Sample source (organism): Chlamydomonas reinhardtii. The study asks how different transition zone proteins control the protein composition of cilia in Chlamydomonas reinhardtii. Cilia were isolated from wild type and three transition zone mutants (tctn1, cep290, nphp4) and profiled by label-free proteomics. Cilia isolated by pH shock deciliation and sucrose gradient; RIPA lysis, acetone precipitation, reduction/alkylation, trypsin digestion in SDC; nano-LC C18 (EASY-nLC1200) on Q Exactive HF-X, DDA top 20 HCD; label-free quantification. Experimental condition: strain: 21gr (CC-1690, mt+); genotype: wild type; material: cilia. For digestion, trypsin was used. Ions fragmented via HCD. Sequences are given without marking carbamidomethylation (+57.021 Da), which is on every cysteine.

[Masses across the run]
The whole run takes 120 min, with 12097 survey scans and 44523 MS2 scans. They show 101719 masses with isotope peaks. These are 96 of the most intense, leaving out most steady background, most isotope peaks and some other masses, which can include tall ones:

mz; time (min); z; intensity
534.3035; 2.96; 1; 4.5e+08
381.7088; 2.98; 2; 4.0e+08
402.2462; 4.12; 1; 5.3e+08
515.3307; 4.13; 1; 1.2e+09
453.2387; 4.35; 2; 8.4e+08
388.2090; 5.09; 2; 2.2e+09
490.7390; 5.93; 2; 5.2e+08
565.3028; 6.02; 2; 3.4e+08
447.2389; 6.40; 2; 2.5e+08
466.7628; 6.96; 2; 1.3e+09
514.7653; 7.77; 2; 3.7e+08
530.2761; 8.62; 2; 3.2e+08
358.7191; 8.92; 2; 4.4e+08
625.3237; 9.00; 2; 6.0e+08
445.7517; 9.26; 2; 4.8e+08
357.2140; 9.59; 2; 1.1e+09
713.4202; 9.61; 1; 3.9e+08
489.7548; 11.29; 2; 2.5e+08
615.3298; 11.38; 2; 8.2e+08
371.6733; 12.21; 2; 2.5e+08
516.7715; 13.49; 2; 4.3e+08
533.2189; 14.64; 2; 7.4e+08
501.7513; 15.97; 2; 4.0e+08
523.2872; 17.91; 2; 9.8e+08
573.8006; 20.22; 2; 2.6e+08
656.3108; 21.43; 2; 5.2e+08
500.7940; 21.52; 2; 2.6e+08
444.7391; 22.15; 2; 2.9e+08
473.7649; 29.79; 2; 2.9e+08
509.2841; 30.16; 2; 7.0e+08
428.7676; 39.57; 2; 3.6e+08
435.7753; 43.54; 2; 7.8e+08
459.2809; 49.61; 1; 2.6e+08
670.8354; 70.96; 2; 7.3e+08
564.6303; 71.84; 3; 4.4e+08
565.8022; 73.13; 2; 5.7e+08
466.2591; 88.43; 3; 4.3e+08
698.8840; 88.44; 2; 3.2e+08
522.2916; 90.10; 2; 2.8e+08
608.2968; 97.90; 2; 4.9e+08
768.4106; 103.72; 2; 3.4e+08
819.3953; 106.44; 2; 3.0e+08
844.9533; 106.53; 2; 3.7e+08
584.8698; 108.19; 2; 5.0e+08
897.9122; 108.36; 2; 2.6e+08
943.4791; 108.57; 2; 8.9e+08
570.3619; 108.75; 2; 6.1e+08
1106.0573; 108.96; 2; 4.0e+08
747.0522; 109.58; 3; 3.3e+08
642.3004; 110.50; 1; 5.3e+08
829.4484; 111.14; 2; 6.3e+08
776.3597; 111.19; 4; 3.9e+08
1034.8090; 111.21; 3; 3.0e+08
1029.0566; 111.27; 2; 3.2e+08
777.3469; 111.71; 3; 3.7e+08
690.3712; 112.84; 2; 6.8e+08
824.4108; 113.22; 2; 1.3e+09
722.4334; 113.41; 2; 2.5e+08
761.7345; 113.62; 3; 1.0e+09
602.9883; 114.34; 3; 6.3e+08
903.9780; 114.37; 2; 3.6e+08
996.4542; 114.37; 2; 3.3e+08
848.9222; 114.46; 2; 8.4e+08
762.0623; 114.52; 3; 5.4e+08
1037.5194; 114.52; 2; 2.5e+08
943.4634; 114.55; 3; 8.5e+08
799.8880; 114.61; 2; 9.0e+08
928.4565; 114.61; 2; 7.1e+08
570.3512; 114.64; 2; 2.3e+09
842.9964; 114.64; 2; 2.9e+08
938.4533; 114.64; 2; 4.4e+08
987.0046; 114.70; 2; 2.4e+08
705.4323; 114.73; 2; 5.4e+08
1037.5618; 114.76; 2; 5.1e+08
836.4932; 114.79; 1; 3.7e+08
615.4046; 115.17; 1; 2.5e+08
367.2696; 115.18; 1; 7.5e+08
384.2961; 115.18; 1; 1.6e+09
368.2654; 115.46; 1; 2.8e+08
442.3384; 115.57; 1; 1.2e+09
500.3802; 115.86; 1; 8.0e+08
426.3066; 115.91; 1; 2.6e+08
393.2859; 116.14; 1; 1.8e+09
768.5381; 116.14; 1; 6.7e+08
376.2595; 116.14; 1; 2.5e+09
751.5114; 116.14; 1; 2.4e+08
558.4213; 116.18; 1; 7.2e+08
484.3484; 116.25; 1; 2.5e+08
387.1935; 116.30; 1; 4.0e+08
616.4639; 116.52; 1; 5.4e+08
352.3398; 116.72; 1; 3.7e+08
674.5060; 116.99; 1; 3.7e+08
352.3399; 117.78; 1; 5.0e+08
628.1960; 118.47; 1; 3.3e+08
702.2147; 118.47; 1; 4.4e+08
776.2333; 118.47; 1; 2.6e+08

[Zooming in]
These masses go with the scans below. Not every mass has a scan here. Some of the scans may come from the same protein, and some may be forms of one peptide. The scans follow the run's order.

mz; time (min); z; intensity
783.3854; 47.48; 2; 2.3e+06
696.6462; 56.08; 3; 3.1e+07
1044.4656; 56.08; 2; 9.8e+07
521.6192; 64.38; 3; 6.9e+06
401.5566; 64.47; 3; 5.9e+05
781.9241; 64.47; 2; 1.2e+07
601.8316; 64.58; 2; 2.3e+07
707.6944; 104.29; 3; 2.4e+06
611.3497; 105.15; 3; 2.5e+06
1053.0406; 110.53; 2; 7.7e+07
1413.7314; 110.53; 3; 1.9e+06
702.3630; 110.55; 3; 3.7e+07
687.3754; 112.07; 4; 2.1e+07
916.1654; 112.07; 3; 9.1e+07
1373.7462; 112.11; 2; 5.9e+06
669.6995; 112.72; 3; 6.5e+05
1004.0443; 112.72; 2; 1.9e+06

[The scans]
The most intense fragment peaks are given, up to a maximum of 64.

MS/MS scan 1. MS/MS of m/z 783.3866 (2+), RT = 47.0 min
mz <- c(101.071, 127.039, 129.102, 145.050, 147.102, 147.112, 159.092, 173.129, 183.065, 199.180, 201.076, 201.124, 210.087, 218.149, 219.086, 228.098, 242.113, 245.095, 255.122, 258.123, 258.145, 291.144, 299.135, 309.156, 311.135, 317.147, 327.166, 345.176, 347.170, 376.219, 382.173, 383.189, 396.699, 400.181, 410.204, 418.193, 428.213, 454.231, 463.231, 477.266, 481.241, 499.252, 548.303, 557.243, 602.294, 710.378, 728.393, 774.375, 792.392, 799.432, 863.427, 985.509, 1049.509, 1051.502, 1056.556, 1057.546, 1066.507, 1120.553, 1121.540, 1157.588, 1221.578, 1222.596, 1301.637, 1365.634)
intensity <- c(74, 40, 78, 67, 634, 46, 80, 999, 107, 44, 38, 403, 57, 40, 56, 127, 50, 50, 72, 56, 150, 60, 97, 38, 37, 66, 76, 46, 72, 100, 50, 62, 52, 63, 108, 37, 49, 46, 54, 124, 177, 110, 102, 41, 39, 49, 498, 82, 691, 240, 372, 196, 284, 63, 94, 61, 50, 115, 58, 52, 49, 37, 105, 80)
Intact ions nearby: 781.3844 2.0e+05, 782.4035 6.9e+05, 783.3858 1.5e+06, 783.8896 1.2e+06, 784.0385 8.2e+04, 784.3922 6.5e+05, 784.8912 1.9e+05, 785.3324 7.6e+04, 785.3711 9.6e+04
What each peak is:
147.11 → y(1) +K
218.15 → y(2) +A
376.22 → y(4) +GT
477.27 → y(5) +T
548.30 → y(6) +A
792.39 → y(8) +PM[Oxidation]
396.70 → y(8)++
863.43 → y(9) +A
1049.51 → y(10) +W
1120.55 → y(11) +A
1365.63 → y(14) +GST
201.12 → b(2) +TV
258.15 → b(3) +G
345.18 → b(4) +S
774.38 → b(8)
129.10 → y(1)-H2O
728.39 → y(8)-CH4SO
799.43 → y(9)-CH4SO
985.51 → y(10)-CH4SO
1157.59 → y(12)-CH4SO
602.29 → y(12)-H2O++
327.17 → b(4)-H2O
428.21 → b(5)-H2O
499.25 → b(6)-H2O
173.13 → a(2)
245.10 → internal PM[Oxidation]
258.12 → internal AW
317.15 → internal GSTA
159.09 → imm(W)
Top hit: TVGSTAWAPM[Oxidation]ATGTAK - 98%
Protein: Uncharacterized protein (CHLRE_09g392867v5, A0A2K3DCH9)

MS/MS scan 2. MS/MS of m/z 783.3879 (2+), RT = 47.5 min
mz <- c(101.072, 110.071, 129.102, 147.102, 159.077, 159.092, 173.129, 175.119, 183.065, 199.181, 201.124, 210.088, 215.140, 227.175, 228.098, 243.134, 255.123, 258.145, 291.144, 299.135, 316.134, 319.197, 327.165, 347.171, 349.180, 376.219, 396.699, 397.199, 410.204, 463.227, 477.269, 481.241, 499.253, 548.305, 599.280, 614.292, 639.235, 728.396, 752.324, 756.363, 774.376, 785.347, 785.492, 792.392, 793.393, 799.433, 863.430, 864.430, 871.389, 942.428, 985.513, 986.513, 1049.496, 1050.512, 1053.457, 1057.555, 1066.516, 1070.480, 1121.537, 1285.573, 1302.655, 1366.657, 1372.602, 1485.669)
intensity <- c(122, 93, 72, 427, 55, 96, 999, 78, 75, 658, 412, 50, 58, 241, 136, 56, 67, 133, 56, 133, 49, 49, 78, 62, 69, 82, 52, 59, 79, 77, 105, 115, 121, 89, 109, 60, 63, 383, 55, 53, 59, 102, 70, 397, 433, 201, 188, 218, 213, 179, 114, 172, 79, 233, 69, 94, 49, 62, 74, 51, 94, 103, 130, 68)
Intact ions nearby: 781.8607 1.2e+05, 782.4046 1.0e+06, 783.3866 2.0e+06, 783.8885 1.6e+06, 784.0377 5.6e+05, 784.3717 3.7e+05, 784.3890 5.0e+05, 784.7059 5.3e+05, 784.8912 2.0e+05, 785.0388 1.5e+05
The same precursor as scan 1. Shared peaks include that scan's b(3), b(8), y(4), y(5), y(6), y(8), y(8)++ and y(9).
What each peak is:
319.20 → y(3) +TAK
376.22 → y(4) +G
477.27 → y(5) +T
548.31 → y(6) +A
792.39 → y(8) +PM[Oxidation]
396.70 → y(8)++
863.43 → y(9) +A
201.12 → b(2) +TV
258.15 → b(3) +G
774.38 → b(8)
129.10 → y(1)-H2O
728.40 → y(8)-CH4SO
799.43 → y(9)-CH4SO
985.51 → y(10)-CH4SO
327.17 → b(4)-H2O
499.25 → b(6)-H2O
756.36 → b(8)-H2O
173.13 → a(2)
316.13 → internal APM[Oxidation]
159.09 → imm(W)
Top hit: TVGSTAWAPM[Oxidation]ATGTAK - 98%
Protein: Uncharacterized protein (CHLRE_09g392867v5, A0A2K3DCH9)

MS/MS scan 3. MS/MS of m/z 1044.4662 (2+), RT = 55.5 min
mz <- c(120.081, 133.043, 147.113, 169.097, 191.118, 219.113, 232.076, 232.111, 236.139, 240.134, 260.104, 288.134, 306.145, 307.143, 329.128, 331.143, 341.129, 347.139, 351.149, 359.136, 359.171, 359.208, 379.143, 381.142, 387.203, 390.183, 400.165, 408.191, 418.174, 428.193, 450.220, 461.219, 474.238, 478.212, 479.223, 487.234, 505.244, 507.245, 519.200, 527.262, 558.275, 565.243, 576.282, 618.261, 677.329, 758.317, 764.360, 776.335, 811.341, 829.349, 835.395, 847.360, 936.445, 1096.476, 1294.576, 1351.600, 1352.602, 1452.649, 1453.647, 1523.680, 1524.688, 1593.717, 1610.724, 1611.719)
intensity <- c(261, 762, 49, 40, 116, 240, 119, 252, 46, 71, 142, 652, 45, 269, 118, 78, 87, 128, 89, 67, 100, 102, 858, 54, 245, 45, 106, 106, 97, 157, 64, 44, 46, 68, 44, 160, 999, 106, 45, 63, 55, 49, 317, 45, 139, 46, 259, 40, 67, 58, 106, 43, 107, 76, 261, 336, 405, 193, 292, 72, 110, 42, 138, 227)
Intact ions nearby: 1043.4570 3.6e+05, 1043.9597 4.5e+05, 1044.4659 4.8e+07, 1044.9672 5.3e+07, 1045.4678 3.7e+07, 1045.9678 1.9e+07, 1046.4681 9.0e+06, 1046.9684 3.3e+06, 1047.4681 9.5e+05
What each peak is:
147.11 → y(1) +K
307.14 → y(2) +C
408.19 → y(3) +T
505.24 → y(4) +P
576.28 → y(5) +A
677.33 → y(6) +T
764.36 → y(7) +S
835.40 → y(8) +A
936.45 → y(9) +T
1096.48 → y(10) +C
1294.58 → y(12) +PT
1351.60 → y(13) +G
1452.65 → y(14) +T
1523.68 → y(15) +A
1610.72 → y(16) +S
219.11 → b(2) +FA
379.14 → b(3) +C
478.21 → b(4) +V
565.24 → b(5) +S
390.18 → y(3)-H2O
487.23 → y(4)-H2O
558.28 → y(5)-H2O
776.34 → b(8)-H2O
191.12 → a(2)
351.15 → a(3)
450.22 → a(4)
169.10 → internal AP
232.08 → internal AC
232.11 → internal CV-CO
260.10 → internal CV
329.13 → internal CVS-H2O
331.14 → internal ACV
341.13 → internal PTC-H2O
347.14 → internal CVS
359.14 → internal PTC
418.17 → internal ACVS
120.08 → imm(F)
133.04 → imm(C(cam))
1352.60 → y(13) M+1
1453.65 → y(14) M+1
1524.69 → y(15) M+1
1611.72 → y(16) M+1
Top hit: FACVSATGPTCTASTAPTCK - 99%
Protein: Uncharacterized protein (CHLRE_09g392867v5, A0A2K3DCH9)

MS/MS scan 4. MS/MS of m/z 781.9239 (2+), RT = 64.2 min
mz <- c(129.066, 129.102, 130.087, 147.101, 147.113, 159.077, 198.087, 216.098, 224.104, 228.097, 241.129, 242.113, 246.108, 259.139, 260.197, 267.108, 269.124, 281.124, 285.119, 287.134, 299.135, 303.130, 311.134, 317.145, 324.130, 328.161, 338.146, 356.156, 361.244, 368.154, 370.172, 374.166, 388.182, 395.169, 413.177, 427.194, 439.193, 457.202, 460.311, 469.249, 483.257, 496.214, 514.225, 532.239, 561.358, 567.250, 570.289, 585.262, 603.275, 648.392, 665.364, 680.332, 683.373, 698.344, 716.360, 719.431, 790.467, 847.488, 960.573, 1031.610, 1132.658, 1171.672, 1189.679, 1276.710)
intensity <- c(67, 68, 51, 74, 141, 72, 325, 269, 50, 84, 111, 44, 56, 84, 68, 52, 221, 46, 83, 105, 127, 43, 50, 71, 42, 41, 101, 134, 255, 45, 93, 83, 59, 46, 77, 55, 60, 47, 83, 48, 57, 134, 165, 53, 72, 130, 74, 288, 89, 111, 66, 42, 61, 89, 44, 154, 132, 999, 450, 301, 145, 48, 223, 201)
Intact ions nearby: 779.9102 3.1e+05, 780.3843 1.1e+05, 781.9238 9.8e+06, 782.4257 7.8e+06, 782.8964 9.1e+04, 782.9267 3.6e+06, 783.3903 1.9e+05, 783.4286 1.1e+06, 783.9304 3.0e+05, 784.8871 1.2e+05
What each peak is:
147.11 → y(1) +K
260.20 → y(2) +I
361.24 → y(3) +T
460.31 → y(4) +V
561.36 → y(5) +T
648.39 → y(6) +S
719.43 → y(7) +A
790.47 → y(8) +A
847.49 → y(9) +G
960.57 → y(10) +I
1031.61 → y(11) +A
1132.66 → y(12) +T
1189.68 → y(13) +G
1276.71 → y(14) +S
129.07 → b(2) +AG
216.10 → b(3) +S
287.13 → b(4) +A
374.17 → b(5) +S
532.24 → b(7) +GT
603.28 → b(8) +A
716.36 → b(9) +I
129.10 → y(1)-H2O
130.09 → y(1)-NH3
1171.67 → y(13)-H2O
198.09 → b(3)-H2O
269.12 → b(4)-H2O
356.16 → b(5)-H2O
413.18 → b(6)-H2O
514.23 → b(7)-H2O
585.26 → b(8)-H2O
698.34 → b(9)-H2O
259.14 → a(4)
159.08 → internal SA
228.10 → internal SAS-H2O
246.11 → internal SAS
303.13 → internal GSAS
317.15 → internal ASGT
Top hit: AGSASGTAIGAASTVTIK - 99%
Protein: Uncharacterized protein (CHLRE_09g392867v5, A0A2K3DCH9)

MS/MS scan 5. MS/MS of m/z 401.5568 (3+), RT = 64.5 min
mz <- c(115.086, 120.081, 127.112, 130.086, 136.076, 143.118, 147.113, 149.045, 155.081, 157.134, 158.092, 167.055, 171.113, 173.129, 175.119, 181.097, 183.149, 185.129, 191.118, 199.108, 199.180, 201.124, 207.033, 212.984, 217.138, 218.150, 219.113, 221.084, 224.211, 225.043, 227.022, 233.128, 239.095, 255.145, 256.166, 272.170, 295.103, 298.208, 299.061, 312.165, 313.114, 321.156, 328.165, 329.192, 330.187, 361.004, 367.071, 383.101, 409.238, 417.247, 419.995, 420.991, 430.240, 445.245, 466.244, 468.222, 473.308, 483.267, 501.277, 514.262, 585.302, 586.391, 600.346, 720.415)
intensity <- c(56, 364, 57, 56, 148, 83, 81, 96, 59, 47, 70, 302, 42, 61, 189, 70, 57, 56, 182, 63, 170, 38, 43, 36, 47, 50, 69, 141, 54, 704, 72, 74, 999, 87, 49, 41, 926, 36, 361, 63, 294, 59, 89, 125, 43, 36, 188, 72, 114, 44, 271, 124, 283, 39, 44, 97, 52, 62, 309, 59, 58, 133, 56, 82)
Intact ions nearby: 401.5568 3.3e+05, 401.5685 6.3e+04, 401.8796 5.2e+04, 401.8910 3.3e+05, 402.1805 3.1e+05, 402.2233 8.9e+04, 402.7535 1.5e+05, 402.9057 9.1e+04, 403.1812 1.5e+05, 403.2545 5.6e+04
What each peak is:
175.12 → y(1) +R
272.17 → y(2) +P
329.19 → y(3) +G
430.24 → y(4) +T
501.28 → y(5) +A
600.35 → y(6) +V
199.11 → b(2) +PT
445.25 → b(4) +FV
158.09 → y(1)-NH3
255.15 → y(2)-NH3
312.17 → y(3)-NH3
483.27 → y(5)-H2O
181.10 → b(2)-H2O
328.17 → b(3)-H2O
514.26 → b(5)-H2O
585.30 → b(6)-H2O
171.11 → a(2)
417.25 → a(4)
120.08 → imm(F)
Top hit: PTFVSAVATGPR - 99%
Protein: Uncharacterized protein (CHLRE_09g392867v5, A0A2K3DCH9)

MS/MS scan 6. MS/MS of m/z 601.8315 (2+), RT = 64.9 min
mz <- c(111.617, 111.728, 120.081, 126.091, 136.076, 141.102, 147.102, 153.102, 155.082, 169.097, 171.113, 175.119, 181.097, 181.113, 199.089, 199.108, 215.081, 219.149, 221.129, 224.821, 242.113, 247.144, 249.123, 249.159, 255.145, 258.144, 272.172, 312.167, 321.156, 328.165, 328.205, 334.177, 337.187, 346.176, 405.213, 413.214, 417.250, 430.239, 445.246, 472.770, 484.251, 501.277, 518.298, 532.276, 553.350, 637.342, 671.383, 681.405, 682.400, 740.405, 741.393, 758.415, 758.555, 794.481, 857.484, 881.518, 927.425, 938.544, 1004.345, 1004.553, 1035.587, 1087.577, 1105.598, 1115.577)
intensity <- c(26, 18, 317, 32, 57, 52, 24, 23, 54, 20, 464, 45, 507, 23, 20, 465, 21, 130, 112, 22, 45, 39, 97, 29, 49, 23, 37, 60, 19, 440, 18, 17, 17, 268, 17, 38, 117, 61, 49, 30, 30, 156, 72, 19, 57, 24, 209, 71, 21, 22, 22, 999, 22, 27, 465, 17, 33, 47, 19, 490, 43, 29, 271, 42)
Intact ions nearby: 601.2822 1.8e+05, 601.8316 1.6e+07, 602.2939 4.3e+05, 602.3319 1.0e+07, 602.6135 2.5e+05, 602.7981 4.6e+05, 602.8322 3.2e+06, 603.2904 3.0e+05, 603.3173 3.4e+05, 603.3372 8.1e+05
The same neutral mass as scan 5, in a different charge state and at about the same time. The peaks in common include that scan's b(2), b(4), y(1), y(2), y(4) and y(5).
What each peak is:
175.12 → y(1) +R
272.17 → y(2) +P
430.24 → y(4) +TG
501.28 → y(5) +A
671.38 → y(7) +AV
758.42 → y(8) +S
857.48 → y(9) +V
1004.55 → y(10) +F
1105.60 → y(11) +T
199.11 → b(2) +PT
346.18 → b(3) +F
445.25 → b(4) +V
532.28 → b(5) +S
255.15 → y(2)-NH3
312.17 → y(3)-NH3
413.21 → y(4)-NH3
484.25 → y(5)-NH3
740.41 → y(8)-H2O
741.39 → y(8)-NH3
181.10 → b(2)-H2O
328.17 → b(3)-H2O
171.11 → a(2)
417.25 → a(4)
155.08 → internal GP
219.15 → internal FV-CO
221.13 → internal TF-CO
247.14 → internal FV
249.12 → internal TF
258.14 → internal VSA
334.18 → internal FVS
405.21 → internal FVSA
120.08 → imm(F)
Top hit: PTFVSAVATGPR - 99%
Protein: Uncharacterized protein (CHLRE_09g392867v5, A0A2K3DCH9)

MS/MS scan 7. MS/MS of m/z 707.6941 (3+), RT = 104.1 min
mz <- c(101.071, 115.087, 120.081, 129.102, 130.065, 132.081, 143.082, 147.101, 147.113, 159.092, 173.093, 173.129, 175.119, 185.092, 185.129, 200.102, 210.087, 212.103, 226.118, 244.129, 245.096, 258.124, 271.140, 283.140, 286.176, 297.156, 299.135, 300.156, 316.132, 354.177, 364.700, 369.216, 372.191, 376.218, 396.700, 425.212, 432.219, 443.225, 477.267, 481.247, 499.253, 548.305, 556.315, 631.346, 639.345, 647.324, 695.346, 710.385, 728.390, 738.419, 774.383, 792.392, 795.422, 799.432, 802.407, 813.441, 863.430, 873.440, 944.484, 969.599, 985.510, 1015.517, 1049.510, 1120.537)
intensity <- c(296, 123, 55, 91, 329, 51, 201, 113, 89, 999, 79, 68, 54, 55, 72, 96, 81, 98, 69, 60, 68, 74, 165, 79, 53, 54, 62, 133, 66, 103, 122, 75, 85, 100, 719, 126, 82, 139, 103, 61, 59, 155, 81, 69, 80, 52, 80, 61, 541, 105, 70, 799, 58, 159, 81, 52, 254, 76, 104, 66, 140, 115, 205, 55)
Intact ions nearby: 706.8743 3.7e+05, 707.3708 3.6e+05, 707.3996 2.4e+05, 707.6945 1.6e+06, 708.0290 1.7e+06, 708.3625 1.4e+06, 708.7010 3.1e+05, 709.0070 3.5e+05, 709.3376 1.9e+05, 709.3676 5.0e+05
Against scan 2, this peptide measures about 555.30 Da heavier. Recurring here: scan 2's y(4), y(5), y(6), y(8), y(8)++ and y(9). Moved by the same mass: that scan's b(3) to 813.44 (b(9) here).
What each peak is:
147.11 → y(1) +K
376.22 → y(4) +GTA
477.27 → y(5) +T
548.31 → y(6) +A
695.35 → y(7) +M[Oxidation]
792.39 → y(8) +P
396.70 → y(8)++
863.43 → y(9) +A
432.22 → y(9)++
1049.51 → y(10) +W
1120.54 → y(11) +A
143.08 → b(2) +AA
271.14 → b(3) +Q
372.19 → b(4) +T
443.23 → b(5) +A
813.44 → b(9)
129.10 → y(1)-H2O
631.35 → y(7)-CH4SO
728.39 → y(8)-CH4SO
774.38 → y(8)-H2O
364.70 → y(8)-CH4SO++
799.43 → y(9)-CH4SO
985.51 → y(10)-CH4SO
354.18 → b(4)-H2O
425.21 → b(5)-H2O
639.35 → b(7)-H2O
738.42 → b(8)-H2O
115.09 → a(2)
173.09 → internal TA
185.13 → internal AL
200.10 → internal AQ
226.12 → internal VGS-H2O
244.13 → internal VGS
245.10 → internal PM[Oxidation]
258.12 → internal AW
286.18 → internal TAL
316.13 → internal APM[Oxidation]
101.07 → imm(Q)
159.09 → imm(W)
Top hit: AAQTALTVGSTAWAPM[Oxidation]ATGTAK - 99%
Protein: Uncharacterized protein (CHLRE_09g392867v5, A0A2K3DCH9)

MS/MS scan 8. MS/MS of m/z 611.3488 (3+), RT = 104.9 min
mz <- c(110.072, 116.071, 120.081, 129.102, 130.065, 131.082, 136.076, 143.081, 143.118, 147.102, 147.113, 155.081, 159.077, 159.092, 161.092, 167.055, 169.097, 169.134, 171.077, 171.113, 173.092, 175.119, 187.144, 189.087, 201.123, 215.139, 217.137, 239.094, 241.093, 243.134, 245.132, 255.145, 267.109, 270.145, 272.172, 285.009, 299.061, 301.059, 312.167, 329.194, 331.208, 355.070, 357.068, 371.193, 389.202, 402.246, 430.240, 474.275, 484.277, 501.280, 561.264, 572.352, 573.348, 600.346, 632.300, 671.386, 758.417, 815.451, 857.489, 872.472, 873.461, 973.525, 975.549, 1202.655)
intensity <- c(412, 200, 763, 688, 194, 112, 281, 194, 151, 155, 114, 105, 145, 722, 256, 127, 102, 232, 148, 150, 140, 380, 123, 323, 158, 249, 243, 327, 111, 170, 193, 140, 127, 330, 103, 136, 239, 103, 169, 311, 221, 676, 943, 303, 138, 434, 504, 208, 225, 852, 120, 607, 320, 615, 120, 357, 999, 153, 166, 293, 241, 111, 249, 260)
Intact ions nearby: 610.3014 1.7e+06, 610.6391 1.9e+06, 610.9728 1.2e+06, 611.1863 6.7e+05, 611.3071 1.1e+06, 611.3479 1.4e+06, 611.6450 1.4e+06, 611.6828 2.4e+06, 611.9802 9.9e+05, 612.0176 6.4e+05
Against scan 5, this peptide measures about 629.38 Da heavier. The peaks in common include that scan's y(1), y(2), y(3), y(4), y(5) and y(6).
What each peak is:
175.12 → y(1) +R
272.17 → y(2) +P
329.19 → y(3) +G
430.24 → y(4) +T
501.28 → y(5) +A
600.35 → y(6) +V
671.39 → y(7) +A
758.42 → y(8) +S
857.49 → y(9) +V
1202.66 → y(12) +PTF
189.09 → b(2) +ST
389.20 → b(4) +VT
975.55 → b(9)
255.15 → y(2)-NH3
312.17 → y(3)-NH3
171.08 → b(2)-H2O
270.15 → b(3)-H2O
371.19 → b(4)-H2O
484.28 → b(5)-H2O
161.09 → a(2)
131.08 → internal SA-CO
143.12 → internal AV-CO
155.08 → internal GP
159.08 → internal SA
171.11 → internal AV
173.09 → internal AT
187.14 → internal TI-CO
201.12 → internal TV
215.14 → internal TI
474.28 → internal KPTF
120.08 → imm(F)
Top hit: STVTIKPTFVSAVATGPR - 99%
Protein: Uncharacterized protein (CHLRE_09g392867v5, A0A2K3DCH9)

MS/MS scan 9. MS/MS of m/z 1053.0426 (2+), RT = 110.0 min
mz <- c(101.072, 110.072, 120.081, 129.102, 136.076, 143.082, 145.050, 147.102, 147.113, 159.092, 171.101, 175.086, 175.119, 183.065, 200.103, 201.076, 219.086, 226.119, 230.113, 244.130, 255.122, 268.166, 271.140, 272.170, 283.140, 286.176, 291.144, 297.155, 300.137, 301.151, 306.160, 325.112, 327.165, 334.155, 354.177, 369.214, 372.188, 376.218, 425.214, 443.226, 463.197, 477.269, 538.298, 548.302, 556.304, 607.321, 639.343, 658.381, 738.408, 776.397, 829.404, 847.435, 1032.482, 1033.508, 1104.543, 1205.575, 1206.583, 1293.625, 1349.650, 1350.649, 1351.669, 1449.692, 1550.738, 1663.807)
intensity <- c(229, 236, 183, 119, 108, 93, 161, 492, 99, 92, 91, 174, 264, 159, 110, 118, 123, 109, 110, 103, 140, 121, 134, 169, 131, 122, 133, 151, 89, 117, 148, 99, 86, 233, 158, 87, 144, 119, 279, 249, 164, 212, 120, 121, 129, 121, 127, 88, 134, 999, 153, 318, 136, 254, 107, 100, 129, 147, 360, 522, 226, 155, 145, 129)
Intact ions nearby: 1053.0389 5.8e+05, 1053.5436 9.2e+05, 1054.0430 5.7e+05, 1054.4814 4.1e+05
Relative to scan 7, the neutral mass is about 15.99 Da lighter. Shared peaks include scan 7's b(2), b(3), b(4), b(5), y(1), y(4), y(5) and y(6). Shifted by that mass: scan 7's y(8) to 776.40, y(9) to 847.44, y(10) to 1033.51, y(11) to 1104.54.
What each peak is:
147.11 → y(1) +K
376.22 → y(4) +GTA
477.27 → y(5) +T
548.30 → y(6) +A
776.40 → y(8) +PM
847.44 → y(9) +A
1033.51 → y(10) +W
1104.54 → y(11) +A
1349.65 → y(14) +GST
143.08 → b(2) +AA
271.14 → b(3) +Q
372.19 → b(4) +T
443.23 → b(5) +A
556.30 → b(6) +L
129.10 → y(1)-H2O
354.18 → b(4)-H2O
425.21 → b(5)-H2O
538.30 → b(6)-H2O
639.34 → b(7)-H2O
738.41 → b(8)-H2O
226.12 → internal VGS-H2O
230.11 → internal ATG
244.13 → internal VGS
268.17 → internal TAL-H2O
283.14 → internal AQT-H2O
286.18 → internal TAL
300.14 → internal APM
301.15 → internal AQT
101.07 → imm(Q)
159.09 → imm(W)
1350.65 → y(14) M+1
Top hit: AAQTALTVGSTAWAPMATGTAK - 99%
Protein: Uncharacterized protein (CHLRE_09g392867v5, A0A2K3DCH9)

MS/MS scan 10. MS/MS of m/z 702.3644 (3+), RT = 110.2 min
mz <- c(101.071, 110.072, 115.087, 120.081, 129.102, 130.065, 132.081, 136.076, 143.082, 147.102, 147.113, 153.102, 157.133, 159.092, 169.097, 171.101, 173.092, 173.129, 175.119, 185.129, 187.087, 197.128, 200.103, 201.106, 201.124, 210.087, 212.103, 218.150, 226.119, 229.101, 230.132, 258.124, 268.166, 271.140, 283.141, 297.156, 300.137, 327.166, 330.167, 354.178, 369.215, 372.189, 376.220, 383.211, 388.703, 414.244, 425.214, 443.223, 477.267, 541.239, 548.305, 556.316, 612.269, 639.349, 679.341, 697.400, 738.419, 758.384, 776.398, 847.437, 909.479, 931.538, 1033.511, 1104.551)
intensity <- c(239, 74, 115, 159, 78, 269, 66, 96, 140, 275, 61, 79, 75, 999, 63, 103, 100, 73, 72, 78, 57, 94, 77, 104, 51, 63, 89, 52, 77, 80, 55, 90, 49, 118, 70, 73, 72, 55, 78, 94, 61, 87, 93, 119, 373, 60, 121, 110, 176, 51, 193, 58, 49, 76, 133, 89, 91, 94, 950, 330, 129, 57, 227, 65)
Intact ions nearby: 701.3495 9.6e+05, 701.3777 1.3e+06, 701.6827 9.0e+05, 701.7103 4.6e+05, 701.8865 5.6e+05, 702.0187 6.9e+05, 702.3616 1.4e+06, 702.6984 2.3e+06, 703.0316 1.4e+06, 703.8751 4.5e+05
The same neutral mass as scan 9, in a different charge state and at about the same time. The peaks in common include scan 9's y(1), y(4), y(5), y(6), y(8), y(9), y(10) and y(11).
What each peak is:
147.11 → y(1) +K
218.15 → y(2) +A
376.22 → y(4) +GT
477.27 → y(5) +T
548.31 → y(6) +A
679.34 → y(7) +M
776.40 → y(8) +P
388.70 → y(8)++
847.44 → y(9) +A
1033.51 → y(10) +W
1104.55 → y(11) +A
143.08 → b(2) +AA
271.14 → b(3) +Q
372.19 → b(4) +T
443.22 → b(5) +A
129.10 → y(1)-H2O
201.12 → y(2)-NH3
230.13 → y(5)-H2O++
758.38 → y(8)-H2O
354.18 → b(4)-H2O
425.21 → b(5)-H2O
639.35 → b(7)-H2O
738.42 → b(8)-H2O
115.09 → a(2)
157.13 → internal AL-CO
169.10 → internal AP
173.09 → internal TA
185.13 → internal AL
200.10 → internal AQ
201.11 → internal PM-CO
229.10 → internal PM
258.12 → internal AW
300.14 → internal APM
101.07 → imm(Q)
159.09 → imm(W)
Top hit: AAQTALTVGSTAWAPMATGTAK - 99%
Protein: Uncharacterized protein (CHLRE_09g392867v5, A0A2K3DCH9)

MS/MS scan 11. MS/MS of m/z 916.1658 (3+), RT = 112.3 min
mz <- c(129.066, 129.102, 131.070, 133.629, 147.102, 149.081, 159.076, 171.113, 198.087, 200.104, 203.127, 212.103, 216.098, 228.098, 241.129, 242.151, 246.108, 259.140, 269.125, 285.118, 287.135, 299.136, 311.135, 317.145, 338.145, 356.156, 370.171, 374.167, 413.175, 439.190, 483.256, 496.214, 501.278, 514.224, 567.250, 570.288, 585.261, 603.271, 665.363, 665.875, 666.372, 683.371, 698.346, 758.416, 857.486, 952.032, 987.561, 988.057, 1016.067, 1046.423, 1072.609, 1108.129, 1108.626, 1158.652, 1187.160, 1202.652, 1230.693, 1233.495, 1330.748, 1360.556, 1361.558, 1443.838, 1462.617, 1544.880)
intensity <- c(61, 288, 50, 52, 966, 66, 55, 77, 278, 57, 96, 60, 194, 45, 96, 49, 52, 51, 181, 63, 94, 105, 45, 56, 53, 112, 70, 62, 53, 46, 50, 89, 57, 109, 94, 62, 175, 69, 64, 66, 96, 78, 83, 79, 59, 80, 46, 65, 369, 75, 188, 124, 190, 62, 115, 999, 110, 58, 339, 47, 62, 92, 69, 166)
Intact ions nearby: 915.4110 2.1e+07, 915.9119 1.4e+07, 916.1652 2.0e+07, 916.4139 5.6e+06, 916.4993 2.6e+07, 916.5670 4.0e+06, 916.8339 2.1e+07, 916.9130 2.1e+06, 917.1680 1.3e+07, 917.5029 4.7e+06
Relative to scan 8, this peptide measures about 914.45 Da heavier. Recurring here: scan 8's y(5), y(8), y(9) and y(12).
What each peak is:
501.28 → y(5)
758.42 → y(8) +SAV
857.49 → y(9) +V
1202.65 → y(12) +PTF
1330.75 → y(13) +K
665.88 → y(13)++
1443.84 → y(14) +I
1544.88 → y(15) +T
952.03 → y(19)++
987.56 → y(20)++ +A
1016.07 → y(21)++ +G
1072.61 → y(22)++ +I
1108.13 → y(23)++ +A
1158.65 → y(24)++ +T
1187.16 → y(25)++ +G
129.07 → b(2) +AG
216.10 → b(3) +S
287.14 → b(4) +A
374.17 → b(5) +S
603.27 → b(8) +GTA
198.09 → b(3)-H2O
269.13 → b(4)-H2O
356.16 → b(5)-H2O
413.18 → b(6)-H2O
514.22 → b(7)-H2O
585.26 → b(8)-H2O
698.35 → b(9)-H2O
259.14 → a(4)
159.08 → internal SA
171.11 → internal IG
200.10 → internal GAA
228.10 → internal SAS-H2O
242.15 → internal AIG
246.11 → internal SAS
317.15 → internal ASGT
666.37 → y(13)++ M+1
988.06 → y(20)++ M+1
1108.63 → y(23)++ M+1
Top hit: AGSASGTAIGAASTVTIKPTFVSAVATGPR - 99%
Protein: Uncharacterized protein (CHLRE_09g392867v5, A0A2K3DCH9)

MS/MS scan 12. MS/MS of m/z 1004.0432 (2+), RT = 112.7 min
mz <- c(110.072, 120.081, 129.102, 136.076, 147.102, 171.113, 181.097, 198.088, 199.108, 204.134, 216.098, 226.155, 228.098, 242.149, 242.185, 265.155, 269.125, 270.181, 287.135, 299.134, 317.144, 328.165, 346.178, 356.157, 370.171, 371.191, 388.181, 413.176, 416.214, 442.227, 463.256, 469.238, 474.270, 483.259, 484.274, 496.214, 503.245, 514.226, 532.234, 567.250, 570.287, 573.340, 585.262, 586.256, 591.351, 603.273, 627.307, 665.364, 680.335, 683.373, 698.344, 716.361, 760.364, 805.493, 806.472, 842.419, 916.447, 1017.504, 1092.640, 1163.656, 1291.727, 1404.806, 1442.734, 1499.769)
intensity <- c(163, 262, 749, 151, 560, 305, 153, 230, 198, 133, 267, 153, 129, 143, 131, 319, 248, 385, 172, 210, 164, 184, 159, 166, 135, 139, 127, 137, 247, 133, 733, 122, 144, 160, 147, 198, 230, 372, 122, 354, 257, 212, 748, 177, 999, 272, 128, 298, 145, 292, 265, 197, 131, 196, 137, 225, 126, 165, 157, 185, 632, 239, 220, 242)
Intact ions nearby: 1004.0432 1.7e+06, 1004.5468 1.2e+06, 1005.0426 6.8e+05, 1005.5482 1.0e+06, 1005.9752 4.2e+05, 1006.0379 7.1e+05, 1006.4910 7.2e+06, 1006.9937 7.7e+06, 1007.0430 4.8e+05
Relative to scan 4, the neutral mass is about 444.24 Da heavier. Recurring here: scan 4's b(3), b(4), b(7), b(8) and b(9). Moved by the same mass: scan 4's y(1) to 591.35 (y(5) here), y(6) to 1092.64 (y(10) here), y(7) to 1163.66 (y(11) here), y(9) to 1291.73 (y(13) here), y(10) to 1404.81 (y(14) here).
What each peak is:
265.16 → y(2) +FV
463.26 → y(4) +PT
591.35 → y(5) +K
1092.64 → y(10)
1163.66 → y(11) +A
1291.73 → y(13) +GA
1404.81 → y(14) +I
216.10 → b(3) +AGS
287.14 → b(4) +A
532.23 → b(7) +SGT
603.27 → b(8) +A
716.36 → b(9) +I
573.34 → y(5)-H2O
198.09 → b(3)-H2O
269.13 → b(4)-H2O
356.16 → b(5)-H2O
413.18 → b(6)-H2O
514.23 → b(7)-H2O
585.26 → b(8)-H2O
698.34 → b(9)-H2O
171.11 → internal IG
181.10 → internal PT-H2O
199.11 → internal PT
226.16 → internal KP
242.15 → internal AIG
242.19 → internal IK
317.14 → internal ASGT
328.17 → internal PTF-H2O
346.18 → internal PTF
474.27 → internal KPTF
120.08 → imm(F)
Top hit: AGSASGTAIGAASTVTIKPTFV - 99%
Protein: Uncharacterized protein (CHLRE_09g392867v5, A0A2K3DCH9)

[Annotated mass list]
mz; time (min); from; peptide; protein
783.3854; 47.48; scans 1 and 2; TVGSTAWAPM[Oxidation]ATGTAK; Uncharacterized protein (A0A2K3DCH9)
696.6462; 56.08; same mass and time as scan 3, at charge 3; FACVSATGPTCTASTAPTCK; Uncharacterized protein (A0A2K3DCH9)
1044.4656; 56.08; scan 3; FACVSATGPTCTASTAPTCK; Uncharacterized protein (A0A2K3DCH9)
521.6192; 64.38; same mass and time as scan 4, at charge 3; AGSASGTAIGAASTVTIK; Uncharacterized protein (A0A2K3DCH9)
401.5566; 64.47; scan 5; PTFVSAVATGPR; Uncharacterized protein (A0A2K3DCH9)
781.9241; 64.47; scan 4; AGSASGTAIGAASTVTIK; Uncharacterized protein (A0A2K3DCH9)
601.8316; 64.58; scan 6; PTFVSAVATGPR; Uncharacterized protein (A0A2K3DCH9)
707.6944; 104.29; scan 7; AAQTALTVGSTAWAPM[Oxidation]ATGTAK; Uncharacterized protein (A0A2K3DCH9)
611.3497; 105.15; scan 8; STVTIKPTFVSAVATGPR; Uncharacterized protein (A0A2K3DCH9)
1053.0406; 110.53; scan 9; AAQTALTVGSTAWAPMATGTAK; Uncharacterized protein (A0A2K3DCH9)
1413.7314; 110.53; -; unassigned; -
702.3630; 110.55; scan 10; AAQTALTVGSTAWAPMATGTAK; Uncharacterized protein (A0A2K3DCH9)
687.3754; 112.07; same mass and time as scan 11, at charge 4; AGSASGTAIGAASTVTIKPTFVSAVATGPR; Uncharacterized protein (A0A2K3DCH9)
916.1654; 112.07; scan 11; AGSASGTAIGAASTVTIKPTFVSAVATGPR; Uncharacterized protein (A0A2K3DCH9)
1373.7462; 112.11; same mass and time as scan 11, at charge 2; AGSASGTAIGAASTVTIKPTFVSAVATGPR; Uncharacterized protein (A0A2K3DCH9)
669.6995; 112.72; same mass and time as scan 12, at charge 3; AGSASGTAIGAASTVTIKPTFV; Uncharacterized protein (A0A2K3DCH9)
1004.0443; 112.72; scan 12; AGSASGTAIGAASTVTIKPTFV; Uncharacterized protein (A0A2K3DCH9)

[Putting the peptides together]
- Scans 1, 2, 3, 4, 5, 6, 7, 8, 9, 10, 11 and 12: 8 peptides of Uncharacterized protein (CHLRE_09g392867v5, A0A2K3DCH9). These scans cover residues 1765-1786, 1878-1907 and 2090-2109 of its 4389 residues.